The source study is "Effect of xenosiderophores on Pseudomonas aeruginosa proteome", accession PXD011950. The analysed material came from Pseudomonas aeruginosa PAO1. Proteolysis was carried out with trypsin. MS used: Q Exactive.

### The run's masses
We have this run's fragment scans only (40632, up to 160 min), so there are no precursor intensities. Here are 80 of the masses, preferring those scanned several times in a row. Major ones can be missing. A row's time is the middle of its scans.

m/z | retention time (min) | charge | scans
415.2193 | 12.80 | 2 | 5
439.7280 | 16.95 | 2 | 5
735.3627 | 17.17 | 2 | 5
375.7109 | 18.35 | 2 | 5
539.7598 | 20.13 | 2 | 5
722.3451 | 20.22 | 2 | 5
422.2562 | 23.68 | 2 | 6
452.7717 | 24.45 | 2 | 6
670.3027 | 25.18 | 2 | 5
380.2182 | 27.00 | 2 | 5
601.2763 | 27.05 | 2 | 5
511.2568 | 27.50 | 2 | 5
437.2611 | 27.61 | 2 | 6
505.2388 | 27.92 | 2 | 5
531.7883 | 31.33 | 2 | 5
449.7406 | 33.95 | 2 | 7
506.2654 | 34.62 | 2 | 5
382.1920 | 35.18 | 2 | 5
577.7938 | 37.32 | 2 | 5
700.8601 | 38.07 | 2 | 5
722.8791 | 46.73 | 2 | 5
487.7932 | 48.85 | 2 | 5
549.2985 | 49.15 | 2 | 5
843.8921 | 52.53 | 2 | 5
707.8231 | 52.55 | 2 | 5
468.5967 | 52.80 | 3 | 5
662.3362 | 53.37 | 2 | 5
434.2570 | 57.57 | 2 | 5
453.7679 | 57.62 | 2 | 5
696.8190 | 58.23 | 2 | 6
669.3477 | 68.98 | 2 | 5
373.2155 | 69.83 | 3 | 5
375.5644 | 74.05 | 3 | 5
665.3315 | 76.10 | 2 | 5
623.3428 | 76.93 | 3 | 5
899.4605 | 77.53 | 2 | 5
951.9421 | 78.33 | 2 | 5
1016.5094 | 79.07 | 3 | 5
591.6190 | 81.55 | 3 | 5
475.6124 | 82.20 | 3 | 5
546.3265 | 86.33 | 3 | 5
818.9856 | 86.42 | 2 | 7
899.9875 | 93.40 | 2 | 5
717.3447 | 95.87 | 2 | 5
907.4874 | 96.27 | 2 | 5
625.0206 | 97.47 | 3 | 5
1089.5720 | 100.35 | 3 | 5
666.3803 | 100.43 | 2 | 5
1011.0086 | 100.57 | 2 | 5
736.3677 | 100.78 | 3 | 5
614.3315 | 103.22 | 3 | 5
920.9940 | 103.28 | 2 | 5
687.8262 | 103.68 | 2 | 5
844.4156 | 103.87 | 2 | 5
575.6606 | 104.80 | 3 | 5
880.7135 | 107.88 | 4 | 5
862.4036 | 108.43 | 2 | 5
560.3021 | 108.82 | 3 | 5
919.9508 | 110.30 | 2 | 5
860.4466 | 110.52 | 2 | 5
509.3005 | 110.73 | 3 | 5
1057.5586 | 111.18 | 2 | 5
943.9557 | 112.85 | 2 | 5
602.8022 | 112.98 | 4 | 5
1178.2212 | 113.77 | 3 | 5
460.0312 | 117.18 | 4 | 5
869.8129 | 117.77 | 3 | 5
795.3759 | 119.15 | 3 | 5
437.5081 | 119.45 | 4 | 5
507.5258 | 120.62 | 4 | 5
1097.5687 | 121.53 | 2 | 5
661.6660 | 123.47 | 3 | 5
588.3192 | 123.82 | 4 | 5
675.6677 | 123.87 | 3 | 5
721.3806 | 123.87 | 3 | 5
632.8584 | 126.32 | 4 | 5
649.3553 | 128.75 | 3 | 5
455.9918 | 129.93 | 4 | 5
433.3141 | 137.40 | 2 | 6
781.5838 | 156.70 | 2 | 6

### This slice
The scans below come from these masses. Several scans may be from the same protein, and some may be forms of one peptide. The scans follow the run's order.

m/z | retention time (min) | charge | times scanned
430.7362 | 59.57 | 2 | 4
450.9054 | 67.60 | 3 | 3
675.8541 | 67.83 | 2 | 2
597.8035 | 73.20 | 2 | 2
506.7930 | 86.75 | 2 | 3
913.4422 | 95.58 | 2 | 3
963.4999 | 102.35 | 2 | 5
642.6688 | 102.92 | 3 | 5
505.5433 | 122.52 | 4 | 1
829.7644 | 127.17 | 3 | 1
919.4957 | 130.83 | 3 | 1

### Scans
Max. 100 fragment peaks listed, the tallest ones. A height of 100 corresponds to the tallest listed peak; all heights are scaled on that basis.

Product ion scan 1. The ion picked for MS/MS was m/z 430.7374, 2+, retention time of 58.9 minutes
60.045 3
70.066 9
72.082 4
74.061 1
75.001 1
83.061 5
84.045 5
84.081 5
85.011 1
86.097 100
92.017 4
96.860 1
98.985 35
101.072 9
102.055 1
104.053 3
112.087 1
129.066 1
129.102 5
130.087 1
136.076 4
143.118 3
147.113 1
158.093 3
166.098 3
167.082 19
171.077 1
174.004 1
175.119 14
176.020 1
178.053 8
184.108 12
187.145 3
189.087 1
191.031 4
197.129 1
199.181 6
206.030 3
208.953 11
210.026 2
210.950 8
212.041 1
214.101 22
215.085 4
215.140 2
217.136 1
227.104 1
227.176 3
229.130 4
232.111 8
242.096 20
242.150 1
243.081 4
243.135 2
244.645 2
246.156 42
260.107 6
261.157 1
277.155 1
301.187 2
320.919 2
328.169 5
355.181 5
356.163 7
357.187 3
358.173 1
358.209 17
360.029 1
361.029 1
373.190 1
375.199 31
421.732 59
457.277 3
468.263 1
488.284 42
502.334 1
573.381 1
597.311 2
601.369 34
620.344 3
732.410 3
Candidate sequences:
- QMILEAR: firm, 99%
From: Uncharacterized protein (PA0660, Q9I5R1)
Annotation: 175.119 = y1; 246.156 = y2; 375.199 = y3; 488.284 = y4; 244.645 = y4++; 601.369 = y5; 301.187 = y5++; 732.410 = y6; 260.107 = b2; 373.190 = b3; 158.093 = y1-NH3; 229.130 = y2-NH3; 357.187 = y3-H2O; 358.173 = y3-NH3; 242.096 = b2-H2O; 243.081 = b2-NH3; 355.181 = b3-H2O; 356.163 = b3-NH3; 468.263 = b4-H2O; 597.311 = b5-H2O; 101.072 = a1; 232.111 = a2; 421.732 = p-H2O++; 199.181 = int(IL-CO); 215.140 = int(LE-CO); 227.176 = int(IL); 243.135 = int(LE); 84.045 = Imm-E-H2O; 86.097 = Imm-L/I; 102.055 = Imm-E; 104.053 = Imm-M; 112.087 = Imm-R-NH3

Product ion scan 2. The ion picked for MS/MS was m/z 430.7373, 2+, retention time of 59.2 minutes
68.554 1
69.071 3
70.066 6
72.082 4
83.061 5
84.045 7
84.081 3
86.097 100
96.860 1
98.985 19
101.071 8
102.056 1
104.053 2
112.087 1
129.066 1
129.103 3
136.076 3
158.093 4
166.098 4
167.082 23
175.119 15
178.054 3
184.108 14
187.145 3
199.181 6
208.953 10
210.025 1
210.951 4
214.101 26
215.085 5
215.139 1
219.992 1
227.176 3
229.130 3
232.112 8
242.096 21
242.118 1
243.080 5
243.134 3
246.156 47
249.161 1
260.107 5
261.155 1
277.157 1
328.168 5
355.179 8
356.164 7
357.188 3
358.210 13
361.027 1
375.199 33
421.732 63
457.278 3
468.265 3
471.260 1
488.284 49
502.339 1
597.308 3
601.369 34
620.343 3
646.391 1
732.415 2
Same precursor as scan 1 and at about the same time. Recurring here: that scan's b2, y1, y2, y3, y4, y5 and y6.
Candidate sequences:
- QMILEAR: firm, 99%
From: Uncharacterized protein (PA0660, Q9I5R1)
Annotation: 175.119 = y1; 246.156 = y2; 375.199 = y3; 488.284 = y4; 601.369 = y5; 732.415 = y6; 260.107 = b2; 158.093 = y1-NH3; 229.130 = y2-NH3; 357.188 = y3-H2O; 471.260 = y4-NH3; 242.096 = b2-H2O; 243.080 = b2-NH3; 355.179 = b3-H2O; 356.164 = b3-NH3; 468.265 = b4-H2O; 597.308 = b5-H2O; 101.071 = a1; 232.112 = a2; 421.732 = p-H2O++; 199.181 = int(IL-CO); 215.139 = int(LE-CO); 227.176 = int(IL); 243.134 = int(LE); 84.045 = Imm-E-H2O; 86.097 = Imm-L/I; 102.056 = Imm-E; 104.053 = Imm-M; 112.087 = Imm-R-NH3

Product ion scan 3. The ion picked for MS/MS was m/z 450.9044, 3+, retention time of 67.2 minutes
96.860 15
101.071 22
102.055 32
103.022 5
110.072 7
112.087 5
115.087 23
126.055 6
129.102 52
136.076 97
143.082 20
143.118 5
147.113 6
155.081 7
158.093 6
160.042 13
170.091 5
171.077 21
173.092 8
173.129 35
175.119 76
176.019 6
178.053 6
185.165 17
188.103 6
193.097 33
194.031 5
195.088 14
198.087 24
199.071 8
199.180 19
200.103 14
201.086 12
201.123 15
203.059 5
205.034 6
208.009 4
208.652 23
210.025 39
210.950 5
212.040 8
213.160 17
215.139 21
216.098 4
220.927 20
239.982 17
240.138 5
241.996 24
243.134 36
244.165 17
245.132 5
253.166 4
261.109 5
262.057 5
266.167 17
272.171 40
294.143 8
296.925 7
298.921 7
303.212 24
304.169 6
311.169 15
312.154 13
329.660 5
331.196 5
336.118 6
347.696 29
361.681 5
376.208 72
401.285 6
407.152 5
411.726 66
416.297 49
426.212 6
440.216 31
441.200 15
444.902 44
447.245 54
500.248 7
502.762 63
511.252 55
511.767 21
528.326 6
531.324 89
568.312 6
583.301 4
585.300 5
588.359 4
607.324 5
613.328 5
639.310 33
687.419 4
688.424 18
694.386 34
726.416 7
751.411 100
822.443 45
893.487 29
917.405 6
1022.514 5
Candidate sequences:
- QSLEAAGYDLKR: firm, 99%
From: Uncharacterized protein (PA0660, Q9I5R1)
Annotation: 175.119 = y1; 303.212 = y2; 416.297 = y3; 208.652 = y3++; 531.324 = y4; 266.167 = y4++; 694.386 = y5; 347.696 = y5++; 751.411 = y6; 376.208 = y6++; 822.443 = y7; 411.726 = y7++; 893.487 = y8; 447.245 = y8++; 1022.514 = y9; 511.767 = y9++; 568.312 = y10++; 216.098 = b2; 158.093 = y1-NH3; 502.762 = y9-H2O++; 198.087 = b2-H2O; 199.071 = b2-NH3; 311.169 = b3-H2O; 312.154 = b3-NH3; 440.216 = b4-H2O; 441.200 = b4-NH3; 511.252 = b5-H2O; 639.310 = b7-H2O; 917.405 = b9-H2O; 101.071 = a1; 188.103 = a2; 444.902 = p-H2O+++; 115.087 = int(AA-CO); 143.082 = int(AA); 173.092 = int(EA-CO); 173.129 = int(SL-CO); 200.103 = int(AAG); 201.086 = int(EA); 201.123 = int(SL); 215.139 = int(LE-CO); 243.134 = int(LE); 336.118 = int(GYD); 407.152 = int(AGYD); 102.055 = Imm-E; 112.087 = Imm-R-NH3; 136.076 = Imm-Y

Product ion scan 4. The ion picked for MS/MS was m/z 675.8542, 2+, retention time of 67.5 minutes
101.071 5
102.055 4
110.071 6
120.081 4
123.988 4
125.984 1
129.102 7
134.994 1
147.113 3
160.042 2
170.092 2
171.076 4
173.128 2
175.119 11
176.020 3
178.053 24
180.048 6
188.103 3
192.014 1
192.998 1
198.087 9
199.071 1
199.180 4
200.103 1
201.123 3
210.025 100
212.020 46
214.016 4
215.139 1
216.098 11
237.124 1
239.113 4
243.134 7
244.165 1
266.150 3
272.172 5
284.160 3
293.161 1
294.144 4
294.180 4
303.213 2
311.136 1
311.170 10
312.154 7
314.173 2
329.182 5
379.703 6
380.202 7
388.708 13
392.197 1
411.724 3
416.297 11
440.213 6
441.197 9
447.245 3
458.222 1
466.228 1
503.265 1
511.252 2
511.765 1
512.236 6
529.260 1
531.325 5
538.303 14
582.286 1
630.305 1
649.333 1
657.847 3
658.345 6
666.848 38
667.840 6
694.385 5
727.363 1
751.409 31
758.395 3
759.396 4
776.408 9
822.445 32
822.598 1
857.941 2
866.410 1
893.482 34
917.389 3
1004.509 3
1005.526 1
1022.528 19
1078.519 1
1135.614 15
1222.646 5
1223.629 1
Same neutral mass as scan 3, in a different charge state and at about the same time. Recurring here: that scan's y5, y6, y7, y7++, y8, y8++, y9 and y9++.
Candidate sequences:
- QSLEAAGYDLKR: firm, 99%
From: Uncharacterized protein (PA0660, Q9I5R1)
Annotation: 175.119 = y1; 303.213 = y2; 416.297 = y3; 531.325 = y4; 694.385 = y5; 751.409 = y6; 822.445 = y7; 411.724 = y7++; 893.482 = y8; 447.245 = y8++; 1022.528 = y9; 511.765 = y9++; 1135.614 = y10; 1222.646 = y11; 216.098 = b2; 329.182 = b3; 458.222 = b4; 529.260 = b5; 1004.509 = y9-H2O; 198.087 = b2-H2O; 199.071 = b2-NH3; 311.170 = b3-H2O; 312.154 = b3-NH3; 440.213 = b4-H2O; 441.197 = b4-NH3; 511.252 = b5-H2O; 512.236 = b5-NH3; 582.286 = b6-H2O; 101.071 = a1; 188.103 = a2; 666.848 = p-H2O++; 173.128 = int(SL-CO); 200.103 = int(AAG); 201.123 = int(SL); 215.139 = int(LE-CO); 243.134 = int(LE); 314.173 = int(LEA); 102.055 = Imm-E

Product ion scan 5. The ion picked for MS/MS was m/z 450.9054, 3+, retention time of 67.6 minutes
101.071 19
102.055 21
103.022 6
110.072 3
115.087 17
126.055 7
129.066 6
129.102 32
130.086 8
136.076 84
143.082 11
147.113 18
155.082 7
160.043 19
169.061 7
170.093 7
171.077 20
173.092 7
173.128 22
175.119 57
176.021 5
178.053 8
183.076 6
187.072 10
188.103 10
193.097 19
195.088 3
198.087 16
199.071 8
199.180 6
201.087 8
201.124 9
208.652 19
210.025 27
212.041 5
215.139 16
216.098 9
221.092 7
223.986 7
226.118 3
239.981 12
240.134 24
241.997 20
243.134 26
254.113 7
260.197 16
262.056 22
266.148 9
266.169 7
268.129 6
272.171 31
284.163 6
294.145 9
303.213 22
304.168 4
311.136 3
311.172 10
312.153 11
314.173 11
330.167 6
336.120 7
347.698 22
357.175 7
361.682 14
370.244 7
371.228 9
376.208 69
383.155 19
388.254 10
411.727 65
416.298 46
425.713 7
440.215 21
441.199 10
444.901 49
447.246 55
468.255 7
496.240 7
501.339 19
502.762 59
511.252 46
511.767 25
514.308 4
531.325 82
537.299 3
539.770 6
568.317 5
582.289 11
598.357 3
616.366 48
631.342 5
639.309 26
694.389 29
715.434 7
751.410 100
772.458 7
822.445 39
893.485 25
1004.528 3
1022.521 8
The same neutral mass as scan 4, in a different charge state and at about the same time. The peaks in common include scan 4's y5, y6, y7, y7++, y8, y8++, y9 and y9++.
Candidate sequences:
- QSLEAAGYDLKR: firm, 99%
From: Uncharacterized protein (PA0660, Q9I5R1)
Annotation: 175.119 = y1; 303.213 = y2; 416.298 = y3; 208.652 = y3++; 531.325 = y4; 266.169 = y4++; 694.389 = y5; 347.698 = y5++; 751.410 = y6; 376.208 = y6++; 822.445 = y7; 411.727 = y7++; 893.485 = y8; 447.246 = y8++; 1022.521 = y9; 511.767 = y9++; 216.098 = b2; 502.762 = y9-H2O++; 198.087 = b2-H2O; 199.071 = b2-NH3; 311.172 = b3-H2O; 312.153 = b3-NH3; 440.215 = b4-H2O; 441.199 = b4-NH3; 511.252 = b5-H2O; 582.289 = b6-H2O; 639.309 = b7-H2O; 101.071 = a1; 188.103 = a2; 444.901 = p-H2O+++; 115.087 = int(AA-CO); 129.066 = int(AG); 143.082 = int(AA); 173.092 = int(EA-CO); 173.128 = int(SL-CO); 183.076 = int(EA-H2O); 193.097 = int(GY-CO); 201.087 = int(EA); 201.124 = int(SL); 215.139 = int(LE-CO); 221.092 = int(GY); 243.134 = int(LE); 314.173 = int(LEA); 330.167 = int(SLE); 336.120 = int(GYD); 102.055 = Imm-E; 136.076 = Imm-Y

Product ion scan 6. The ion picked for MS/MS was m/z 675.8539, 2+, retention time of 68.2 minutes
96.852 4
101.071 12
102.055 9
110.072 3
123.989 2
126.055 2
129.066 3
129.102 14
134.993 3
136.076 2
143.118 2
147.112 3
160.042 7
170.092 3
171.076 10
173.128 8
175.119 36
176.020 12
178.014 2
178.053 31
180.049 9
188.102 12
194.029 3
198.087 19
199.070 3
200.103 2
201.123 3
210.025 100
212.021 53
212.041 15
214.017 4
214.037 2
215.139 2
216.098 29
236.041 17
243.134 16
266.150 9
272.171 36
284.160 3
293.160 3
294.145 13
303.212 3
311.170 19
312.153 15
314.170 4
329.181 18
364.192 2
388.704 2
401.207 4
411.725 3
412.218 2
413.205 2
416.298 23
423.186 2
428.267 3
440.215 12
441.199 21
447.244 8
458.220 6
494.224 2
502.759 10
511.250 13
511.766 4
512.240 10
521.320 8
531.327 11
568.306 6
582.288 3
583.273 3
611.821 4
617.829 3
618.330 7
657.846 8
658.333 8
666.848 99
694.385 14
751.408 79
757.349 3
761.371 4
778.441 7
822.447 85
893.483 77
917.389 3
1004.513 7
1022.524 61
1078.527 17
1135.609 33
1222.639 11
Same precursor as scan 4. The peaks in common include that scan's y7, y7++, y8, y8++, y9, y9++, y10 and y11.
Candidate sequences:
- QSLEAAGYDLKR: firm, 99%
From: Uncharacterized protein (PA0660, Q9I5R1)
Annotation: 175.119 = y1; 303.212 = y2; 416.298 = y3; 531.327 = y4; 694.385 = y5; 751.408 = y6; 822.447 = y7; 411.725 = y7++; 893.483 = y8; 447.244 = y8++; 1022.524 = y9; 511.766 = y9++; 1135.609 = y10; 568.306 = y10++; 1222.639 = y11; 611.821 = y11++; 216.098 = b2; 329.181 = b3; 458.220 = b4; 1004.513 = y9-H2O; 502.759 = y9-H2O++; 198.087 = b2-H2O; 199.070 = b2-NH3; 311.170 = b3-H2O; 312.153 = b3-NH3; 440.215 = b4-H2O; 441.199 = b4-NH3; 511.250 = b5-H2O; 512.240 = b5-NH3; 582.288 = b6-H2O; 583.273 = b6-NH3; 101.071 = a1; 188.102 = a2; 666.848 = p-H2O++; 129.066 = int(AG); 173.128 = int(SL-CO); 200.103 = int(AAG); 201.123 = int(SL); 215.139 = int(LE-CO); 243.134 = int(LE); 314.170 = int(LEA); 102.055 = Imm-E; 136.076 = Imm-Y

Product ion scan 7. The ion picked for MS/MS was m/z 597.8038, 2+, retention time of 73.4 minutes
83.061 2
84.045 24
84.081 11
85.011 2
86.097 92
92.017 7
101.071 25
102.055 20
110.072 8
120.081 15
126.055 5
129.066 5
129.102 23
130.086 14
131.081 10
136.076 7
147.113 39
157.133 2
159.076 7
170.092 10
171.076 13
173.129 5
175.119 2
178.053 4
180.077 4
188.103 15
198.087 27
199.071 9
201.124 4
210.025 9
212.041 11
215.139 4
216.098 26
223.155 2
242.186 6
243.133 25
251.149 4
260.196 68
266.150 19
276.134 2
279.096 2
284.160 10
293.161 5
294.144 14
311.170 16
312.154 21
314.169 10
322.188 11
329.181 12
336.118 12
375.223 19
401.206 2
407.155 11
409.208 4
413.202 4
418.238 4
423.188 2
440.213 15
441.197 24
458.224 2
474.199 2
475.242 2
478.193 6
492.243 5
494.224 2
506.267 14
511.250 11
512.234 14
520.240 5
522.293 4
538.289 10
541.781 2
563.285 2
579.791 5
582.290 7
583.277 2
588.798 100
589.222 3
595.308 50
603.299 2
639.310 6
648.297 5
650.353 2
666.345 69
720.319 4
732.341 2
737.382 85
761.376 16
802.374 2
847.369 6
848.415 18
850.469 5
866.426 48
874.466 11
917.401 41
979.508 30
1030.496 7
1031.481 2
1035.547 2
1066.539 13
Relative to scan 3, the neutral mass is about 156.10 Da lighter. The peaks in common include that scan's b2. Shifted by that mass: scan 3's y2 to 147.113 (y1 here), y3 to 260.196 (y2 here), y4 to 375.223 (y3 here), y5 to 538.289 (y4 here), y6 to 595.308 (y5 here).
Candidate sequences:
- QSLEAAGYDLK: firm, 99%
From: Uncharacterized protein (PA0660, Q9I5R1)
Annotation: 147.113 = y1; 260.196 = y2; 375.223 = y3; 538.289 = y4; 595.308 = y5; 666.345 = y6; 737.382 = y7; 866.426 = y8; 979.508 = y9; 1066.539 = y10; 216.098 = b2; 329.181 = b3; 458.224 = b4; 129.102 = y1-H2O; 130.086 = y1-NH3; 242.186 = y2-H2O; 848.415 = y8-H2O; 198.087 = b2-H2O; 199.071 = b2-NH3; 311.170 = b3-H2O; 312.154 = b3-NH3; 440.213 = b4-H2O; 441.197 = b4-NH3; 511.250 = b5-H2O; 512.234 = b5-NH3; 582.290 = b6-H2O; 583.277 = b6-NH3; 639.310 = b7-H2O; 802.374 = b8-H2O; 917.401 = b9-H2O; 101.071 = a1; 188.103 = a2; 588.798 = p-H2O++; 129.066 = int(AG); 173.129 = int(SL-CO); 201.124 = int(SL); 215.139 = int(LE-CO); 243.133 = int(LE); 279.096 = int(YD); 314.169 = int(LEA); 336.118 = int(GYD); 401.206 = int(SLEA); 407.155 = int(AGYD); 84.045 = Imm-E-H2O; 84.081 = Imm-K-NH3; 86.097 = Imm-L/I; 102.055 = Imm-E; 136.076 = Imm-Y
Probable co-eluting peptide: LAHILDDSGVR [z=2] - 175.119 = y1; 322.188 = b3; 418.238 = y4; 648.297 = y6; 761.376 = y7; 874.466 = y8

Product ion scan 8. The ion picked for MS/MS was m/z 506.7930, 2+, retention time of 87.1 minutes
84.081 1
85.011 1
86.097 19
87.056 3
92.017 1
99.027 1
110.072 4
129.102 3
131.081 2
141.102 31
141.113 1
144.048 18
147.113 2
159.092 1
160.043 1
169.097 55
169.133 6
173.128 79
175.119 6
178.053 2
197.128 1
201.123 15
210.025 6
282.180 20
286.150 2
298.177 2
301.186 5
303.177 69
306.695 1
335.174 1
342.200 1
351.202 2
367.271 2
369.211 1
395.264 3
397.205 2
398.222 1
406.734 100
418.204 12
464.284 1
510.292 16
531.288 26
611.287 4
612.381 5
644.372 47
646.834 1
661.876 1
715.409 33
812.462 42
Candidate sequences:
- SLPALLDQR: firm, 99%
From: Uncharacterized protein (PA0660, Q9I5R1)
Annotation: 175.119 = y1; 303.177 = y2; 418.204 = y3; 531.288 = y4; 644.372 = y5; 715.409 = y6; 812.462 = y7; 406.734 = y7++; 201.123 = b2; 298.177 = b3; 369.211 = b4; 286.150 = y2-NH3; 398.222 = y7-NH3++; 351.202 = b4-H2O; 464.284 = b5-H2O; 173.128 = a2; 141.102 = int(PA-CO); 169.097 = int(PA); 282.180 = int(LPA); 342.200 = int(LLD); 395.264 = int(LPAL); 510.292 = int(PALLD); 86.097 = Imm-L/I

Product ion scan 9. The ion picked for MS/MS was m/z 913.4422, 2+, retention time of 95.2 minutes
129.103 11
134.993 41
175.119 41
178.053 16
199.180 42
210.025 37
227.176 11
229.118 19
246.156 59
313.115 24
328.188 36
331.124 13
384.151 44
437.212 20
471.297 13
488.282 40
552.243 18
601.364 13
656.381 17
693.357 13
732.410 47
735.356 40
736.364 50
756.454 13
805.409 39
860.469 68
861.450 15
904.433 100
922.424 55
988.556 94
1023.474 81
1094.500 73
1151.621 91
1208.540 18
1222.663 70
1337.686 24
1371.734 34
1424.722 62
Against scan 1, this peptide measures about 965.41 Da heavier. Shared peaks include that scan's y1, y2, y4, y5 and y6.
Candidate sequences:
- ESNASDAYKQMILEAR: firm, 99%
From: Uncharacterized protein (PA0660, Q9I5R1)
Annotation: 175.119 = y1; 246.156 = y2; 488.282 = y4; 601.364 = y5; 732.410 = y6; 860.469 = y7; 988.556 = y8; 1151.621 = y9; 1222.663 = y10; 1337.686 = y11; 1424.722 = y12; 805.409 = y14++; 331.124 = b3; 313.115 = b3-H2O; 384.151 = b4-H2O; 904.433 = p-H2O++; 199.180 = int(IL-CO); 227.176 = int(IL)

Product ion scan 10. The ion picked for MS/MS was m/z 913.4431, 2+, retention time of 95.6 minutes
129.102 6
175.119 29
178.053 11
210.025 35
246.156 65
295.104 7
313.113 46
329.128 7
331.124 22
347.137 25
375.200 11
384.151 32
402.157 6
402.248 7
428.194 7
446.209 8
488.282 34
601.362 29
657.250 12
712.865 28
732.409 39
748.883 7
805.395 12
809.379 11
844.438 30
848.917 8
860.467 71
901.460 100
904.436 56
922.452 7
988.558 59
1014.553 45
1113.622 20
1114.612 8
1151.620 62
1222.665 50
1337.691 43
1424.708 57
Same precursor as scan 9 and at about the same time. Shared peaks include that scan's y6, y7, y8, y9, y10, y11, y12 and y14++.
Candidate sequences:
- ESNASDAYKQMILEAR: firm, 99%
From: Uncharacterized protein (PA0660, Q9I5R1)
Annotation: 175.119 = y1; 246.156 = y2; 375.200 = y3; 488.282 = y4; 601.362 = y5; 732.409 = y6; 860.467 = y7; 988.558 = y8; 1151.620 = y9; 1222.665 = y10; 1337.691 = y11; 1424.708 = y12; 712.865 = y12++; 805.395 = y14++; 848.917 = y15++; 331.124 = b3; 402.157 = b4; 313.113 = b3-H2O; 384.151 = b4-H2O; 657.250 = b7-H2O; 904.436 = p-H2O++

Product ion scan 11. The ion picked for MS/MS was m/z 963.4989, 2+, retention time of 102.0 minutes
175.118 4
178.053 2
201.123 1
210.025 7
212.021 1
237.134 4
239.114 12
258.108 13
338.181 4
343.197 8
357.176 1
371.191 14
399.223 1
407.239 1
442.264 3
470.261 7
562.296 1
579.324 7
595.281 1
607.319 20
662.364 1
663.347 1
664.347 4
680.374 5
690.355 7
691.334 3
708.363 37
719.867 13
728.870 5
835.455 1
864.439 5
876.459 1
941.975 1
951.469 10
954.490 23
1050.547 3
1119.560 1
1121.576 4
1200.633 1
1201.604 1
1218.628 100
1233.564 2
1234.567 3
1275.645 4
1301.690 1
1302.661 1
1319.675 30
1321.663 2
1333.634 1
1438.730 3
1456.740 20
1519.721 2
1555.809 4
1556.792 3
Candidate sequences:
- AADIVHTPAVSGVPASFMR: firm, 99%
From: Uncharacterized protein (PA0660, Q9I5R1)
Annotation: 175.118 = y1; 864.439 = y8; 951.469 = y9; 1050.547 = y10; 1121.576 = y11; 1319.675 = y13; 1456.740 = y14; 728.870 = y14++; 1555.809 = y15; 258.108 = b3; 371.191 = b4; 470.261 = b5; 607.319 = b6; 708.363 = b7; 876.459 = b9; 1201.604 = y12-NH3; 1302.661 = y13-NH3; 1438.730 = y14-H2O; 719.867 = y14-H2O++; 690.355 = b7-H2O; 1200.633 = b13-H2O; 343.197 = a4; 442.264 = a5; 579.324 = a6; 680.374 = a7; 954.490 = p-H2O++; 237.134 = int(VH); 239.114 = int(HT); 338.181 = int(VHT); 399.223 = int(ADIV)

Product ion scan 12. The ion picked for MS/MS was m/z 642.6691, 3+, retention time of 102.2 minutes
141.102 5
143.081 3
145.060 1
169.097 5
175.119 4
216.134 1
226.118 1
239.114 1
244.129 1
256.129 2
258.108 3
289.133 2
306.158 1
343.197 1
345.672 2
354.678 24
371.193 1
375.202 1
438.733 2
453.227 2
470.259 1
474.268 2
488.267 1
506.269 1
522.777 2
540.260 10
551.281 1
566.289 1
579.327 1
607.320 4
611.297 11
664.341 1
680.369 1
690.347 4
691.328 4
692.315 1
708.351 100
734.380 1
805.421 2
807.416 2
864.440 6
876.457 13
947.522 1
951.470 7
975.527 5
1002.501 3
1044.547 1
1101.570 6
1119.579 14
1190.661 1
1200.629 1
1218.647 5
Same neutral mass as scan 11, in a different charge state and at about the same time. Recurring here: scan 11's b3, b4, b5, b6, b9, y1, y8 and y9.
Candidate sequences:
- AADIVHTPAVSGVPASFMR: firm, 99%
From: Uncharacterized protein (PA0660, Q9I5R1)
Annotation: 175.119 = y1; 306.158 = y2; 453.227 = y3; 540.260 = y4; 611.297 = y5; 708.351 = y6; 354.678 = y6++; 807.416 = y7; 864.440 = y8; 951.470 = y9; 143.081 = b2; 258.108 = b3; 371.193 = b4; 470.259 = b5; 607.320 = b6; 805.421 = b8; 876.457 = b9; 438.733 = b9++; 975.527 = b10; 488.267 = b10++; 1119.579 = b12; 1218.647 = b13; 289.133 = y2-NH3; 691.328 = y6-NH3; 345.672 = y6-H2O++; 1044.547 = b11-H2O; 522.777 = b11-H2O++; 1101.570 = b12-H2O; 1200.629 = b13-H2O; 343.197 = a4; 579.327 = a6; 141.102 = int(PA-CO); 145.060 = int(SG); 169.097 = int(PA); 226.118 = int(VSG-H2O); 239.114 = int(HT); 244.129 = int(VSG); 256.129 = int(PAS)

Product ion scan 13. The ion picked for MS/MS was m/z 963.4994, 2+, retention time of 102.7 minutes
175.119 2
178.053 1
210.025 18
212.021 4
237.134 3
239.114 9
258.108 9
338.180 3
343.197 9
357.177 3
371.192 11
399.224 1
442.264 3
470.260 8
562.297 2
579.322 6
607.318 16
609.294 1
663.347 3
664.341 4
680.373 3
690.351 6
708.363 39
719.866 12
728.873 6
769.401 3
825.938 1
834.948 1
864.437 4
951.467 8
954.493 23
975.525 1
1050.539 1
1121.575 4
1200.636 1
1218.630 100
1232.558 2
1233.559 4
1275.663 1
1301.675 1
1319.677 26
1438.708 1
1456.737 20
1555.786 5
The same precursor as scan 11. Shared peaks include that scan's y1, y8, y9, y10, y11, y13, y14 and y14++.
Candidate sequences:
- AADIVHTPAVSGVPASFMR: firm, 99%
From: Uncharacterized protein (PA0660, Q9I5R1)
Annotation: 175.119 = y1; 864.437 = y8; 951.467 = y9; 1050.539 = y10; 1121.575 = y11; 1319.677 = y13; 1456.737 = y14; 728.873 = y14++; 834.948 = y16++; 258.108 = b3; 371.192 = b4; 470.260 = b5; 607.318 = b6; 708.363 = b7; 975.525 = b10; 1301.675 = y13-H2O; 719.866 = y14-H2O++; 769.401 = y15-H2O++; 825.938 = y16-H2O++; 690.351 = b7-H2O; 1200.636 = b13-H2O; 343.197 = a4; 442.264 = a5; 579.322 = a6; 680.373 = a7; 954.493 = p-H2O++; 237.134 = int(VH); 239.114 = int(HT); 338.180 = int(VHT); 399.224 = int(ADIV)

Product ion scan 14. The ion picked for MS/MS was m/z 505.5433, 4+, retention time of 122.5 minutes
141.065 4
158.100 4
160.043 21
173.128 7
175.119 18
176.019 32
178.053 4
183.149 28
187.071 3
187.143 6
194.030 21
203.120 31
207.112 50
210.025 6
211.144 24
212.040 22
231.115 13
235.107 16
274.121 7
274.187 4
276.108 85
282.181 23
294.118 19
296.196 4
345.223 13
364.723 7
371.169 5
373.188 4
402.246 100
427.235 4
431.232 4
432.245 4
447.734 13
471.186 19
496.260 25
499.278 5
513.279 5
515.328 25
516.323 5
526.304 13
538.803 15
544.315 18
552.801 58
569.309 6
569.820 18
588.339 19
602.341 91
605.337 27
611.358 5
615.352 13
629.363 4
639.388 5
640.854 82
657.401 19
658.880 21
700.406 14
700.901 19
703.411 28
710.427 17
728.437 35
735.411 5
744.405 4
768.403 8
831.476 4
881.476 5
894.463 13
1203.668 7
Candidate sequences:
- IC[+57.0215]VEHRVPIVITSLGAVR: firm, 99%
From: Uncharacterized protein (PA0660, Q9I5R1)
Annotation: 175.119 = y1; 274.187 = y2; 345.223 = y3; 402.246 = y4; 515.328 = y5; 703.411 = y7; 274.121 = b2; 373.188 = b3; 894.463 = b7; 447.734 = b7++; 496.260 = b8++; 552.801 = b9++; 1203.668 = b10; 602.341 = b10++; 658.880 = b11++; 700.406 = b12-H2O++; 744.405 = b13-NH3++

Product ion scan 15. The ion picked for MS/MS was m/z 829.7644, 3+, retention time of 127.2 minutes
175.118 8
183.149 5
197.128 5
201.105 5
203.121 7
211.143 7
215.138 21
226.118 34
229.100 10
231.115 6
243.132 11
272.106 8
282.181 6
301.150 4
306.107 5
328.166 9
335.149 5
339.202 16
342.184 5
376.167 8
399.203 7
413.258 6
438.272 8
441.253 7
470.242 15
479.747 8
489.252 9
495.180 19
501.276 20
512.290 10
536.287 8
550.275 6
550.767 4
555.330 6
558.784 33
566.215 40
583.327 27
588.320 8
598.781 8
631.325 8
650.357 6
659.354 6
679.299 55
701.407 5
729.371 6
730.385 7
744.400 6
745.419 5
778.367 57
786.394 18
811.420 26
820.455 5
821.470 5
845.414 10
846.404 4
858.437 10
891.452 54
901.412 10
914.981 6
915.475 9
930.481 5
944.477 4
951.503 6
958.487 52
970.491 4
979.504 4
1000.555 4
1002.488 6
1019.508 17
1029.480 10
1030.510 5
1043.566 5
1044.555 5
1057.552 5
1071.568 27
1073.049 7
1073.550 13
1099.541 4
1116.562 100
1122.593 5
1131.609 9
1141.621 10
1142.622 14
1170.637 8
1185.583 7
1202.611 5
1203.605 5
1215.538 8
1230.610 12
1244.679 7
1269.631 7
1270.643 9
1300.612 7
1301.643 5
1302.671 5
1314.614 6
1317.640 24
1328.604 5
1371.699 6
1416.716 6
Candidate sequences:
- LPMVAAPMFLVSNPQLVLAC[+57.0215]C[+57.0215]R: firm, 99%
From: Uncharacterized protein (PA0660, Q9I5R1)
Annotation: 175.118 = y1; 335.149 = y2; 495.180 = y3; 566.215 = y4; 679.299 = y5; 778.367 = y6; 891.452 = y7; 1019.508 = y8; 1116.562 = y9; 558.784 = y9++; 1230.610 = y10; 1317.640 = y11; 1416.716 = y12; 1073.550 = y19++; 211.143 = b2; 342.184 = b3; 441.253 = b4; 512.290 = b5; 583.327 = b6; 811.420 = b8; 958.487 = b9; 1071.568 = b10; 1170.637 = b11; 1002.488 = y8-NH3; 1099.541 = y9-NH3; 550.275 = y9-NH3++; 1300.612 = y11-NH3; 183.149 = a2; 413.258 = a4; 555.330 = a6; 201.105 = int(PM-CO); 203.121 = int(MV-CO); 226.118 = int(PQ); 229.100 = int(PM); 231.115 = int(MV); 301.150 = int(VSN); 328.166 = int(PMV); 339.202 = int(PQL); 376.167 = int(PMF); 399.203 = int(PMVA); 438.272 = int(PQLV); 470.242 = int(PMVAA); 489.252 = int(PMFL); 588.320 = int(PMFLV)

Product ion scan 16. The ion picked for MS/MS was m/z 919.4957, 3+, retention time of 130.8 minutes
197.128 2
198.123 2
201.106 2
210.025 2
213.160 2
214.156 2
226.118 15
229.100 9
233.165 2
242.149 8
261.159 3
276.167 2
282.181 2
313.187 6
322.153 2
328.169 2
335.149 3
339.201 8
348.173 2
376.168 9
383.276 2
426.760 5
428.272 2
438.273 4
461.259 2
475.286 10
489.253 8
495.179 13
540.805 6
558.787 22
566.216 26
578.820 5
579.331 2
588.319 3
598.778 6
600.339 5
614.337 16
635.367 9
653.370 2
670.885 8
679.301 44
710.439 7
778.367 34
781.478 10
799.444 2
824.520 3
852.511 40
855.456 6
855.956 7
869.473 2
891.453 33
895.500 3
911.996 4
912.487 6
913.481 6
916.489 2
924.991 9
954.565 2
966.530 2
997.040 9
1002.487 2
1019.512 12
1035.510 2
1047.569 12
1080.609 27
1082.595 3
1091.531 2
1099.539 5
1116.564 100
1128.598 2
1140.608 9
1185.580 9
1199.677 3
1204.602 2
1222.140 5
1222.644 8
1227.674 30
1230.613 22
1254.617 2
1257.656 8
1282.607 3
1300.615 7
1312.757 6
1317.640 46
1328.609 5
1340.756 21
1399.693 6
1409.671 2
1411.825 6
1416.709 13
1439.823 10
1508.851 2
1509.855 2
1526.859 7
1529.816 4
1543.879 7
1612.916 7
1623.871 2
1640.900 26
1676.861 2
Compared with scan 15, this peptide measures about 269.19 Da heavier. Recurring here: that scan's y6, y7, y8, y9, y9++, y10, y11 and y12. Shifted by that mass: scan 15's b4 to 710.439 (b6 here), b5 to 781.478 (b7 here), b6 to 852.511 (b8 here), b8 to 1080.609 (b10 here), b9 to 1227.674 (b11 here).
Candidate sequences:
- LRLPMVAAPMFLVSNPQLVLAC[+57.0215]C[+57.0215]R: firm, 99%
From: Uncharacterized protein (PA0660, Q9I5R1)
Annotation: 335.149 = y2; 495.179 = y3; 566.216 = y4; 679.301 = y5; 778.367 = y6; 891.453 = y7; 1019.512 = y8; 1116.564 = y9; 558.787 = y9++; 1230.613 = y10; 1317.640 = y11; 1416.709 = y12; 1676.861 = y14; 383.276 = b3; 710.439 = b6; 781.478 = b7; 852.511 = b8; 426.760 = b8++; 475.286 = b9++; 1080.609 = b10; 540.805 = b10++; 1227.674 = b11; 614.337 = b11++; 1340.756 = b12; 670.885 = b12++; 1439.823 = b13; 1526.859 = b14; 1640.900 = b15; 869.473 = b16++; 1002.487 = y8-NH3; 1099.539 = y9-NH3; 1300.615 = y11-NH3; 1399.693 = y12-NH3; 1508.851 = b14-H2O; 1623.871 = b15-NH3; 924.991 = b17-NH3++; 824.520 = a8; 1199.677 = a11; 1312.757 = a12; 1411.825 = a13; 1612.916 = a15; 913.481 = p-H2O+++; 198.123 = int(PQ-CO); 201.106 = int(PM-CO); 213.160 = int(LV); 214.156 = int(QL-CO); 226.118 = int(PQ); 229.100 = int(PM); 233.165 = int(FL-CO); 242.149 = int(QL); 261.159 = int(FL); 328.169 = int(PMV); 339.201 = int(PQL); 376.168 = int(PMF); 438.273 = int(PQLV); 489.253 = int(PMFL); 588.319 = int(PMFLV); 1509.855 = b14-H2O M+1

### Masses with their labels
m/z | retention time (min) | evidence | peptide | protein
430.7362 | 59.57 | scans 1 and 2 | QMILEAR | Uncharacterized protein (Q9I5R1)
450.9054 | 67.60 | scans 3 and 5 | QSLEAAGYDLKR | Uncharacterized protein (Q9I5R1)
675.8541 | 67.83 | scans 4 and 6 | QSLEAAGYDLKR | Uncharacterized protein (Q9I5R1)
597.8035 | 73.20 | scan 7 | QSLEAAGYDLK | Uncharacterized protein (Q9I5R1)
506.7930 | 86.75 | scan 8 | SLPALLDQR | Uncharacterized protein (Q9I5R1)
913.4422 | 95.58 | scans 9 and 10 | ESNASDAYKQMILEAR | Uncharacterized protein (Q9I5R1)
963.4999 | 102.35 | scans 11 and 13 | AADIVHTPAVSGVPASFMR | Uncharacterized protein (Q9I5R1)
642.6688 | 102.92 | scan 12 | AADIVHTPAVSGVPASFMR | Uncharacterized protein (Q9I5R1)
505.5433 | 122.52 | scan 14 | IC[+57.0215]VEHRVPIVITSLGAVR | Uncharacterized protein (Q9I5R1)
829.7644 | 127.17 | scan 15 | LPMVAAPMFLVSNPQLVLAC[+57.0215]C[+57.0215]R | Uncharacterized protein (Q9I5R1)
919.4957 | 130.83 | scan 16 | LRLPMVAAPMFLVSNPQLVLAC[+57.0215]C[+57.0215]R | Uncharacterized protein (Q9I5R1)

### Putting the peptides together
- Scans 1, 2, 3, 4, 5, 6, 7, 8, 9, 10, 11, 12, 13, 14, 15 and 16: 9 peptides of Uncharacterized protein (PA0660, Q9I5R1). These scans cover residues 2-34, 91-108 and 207-253 of its 322 residues.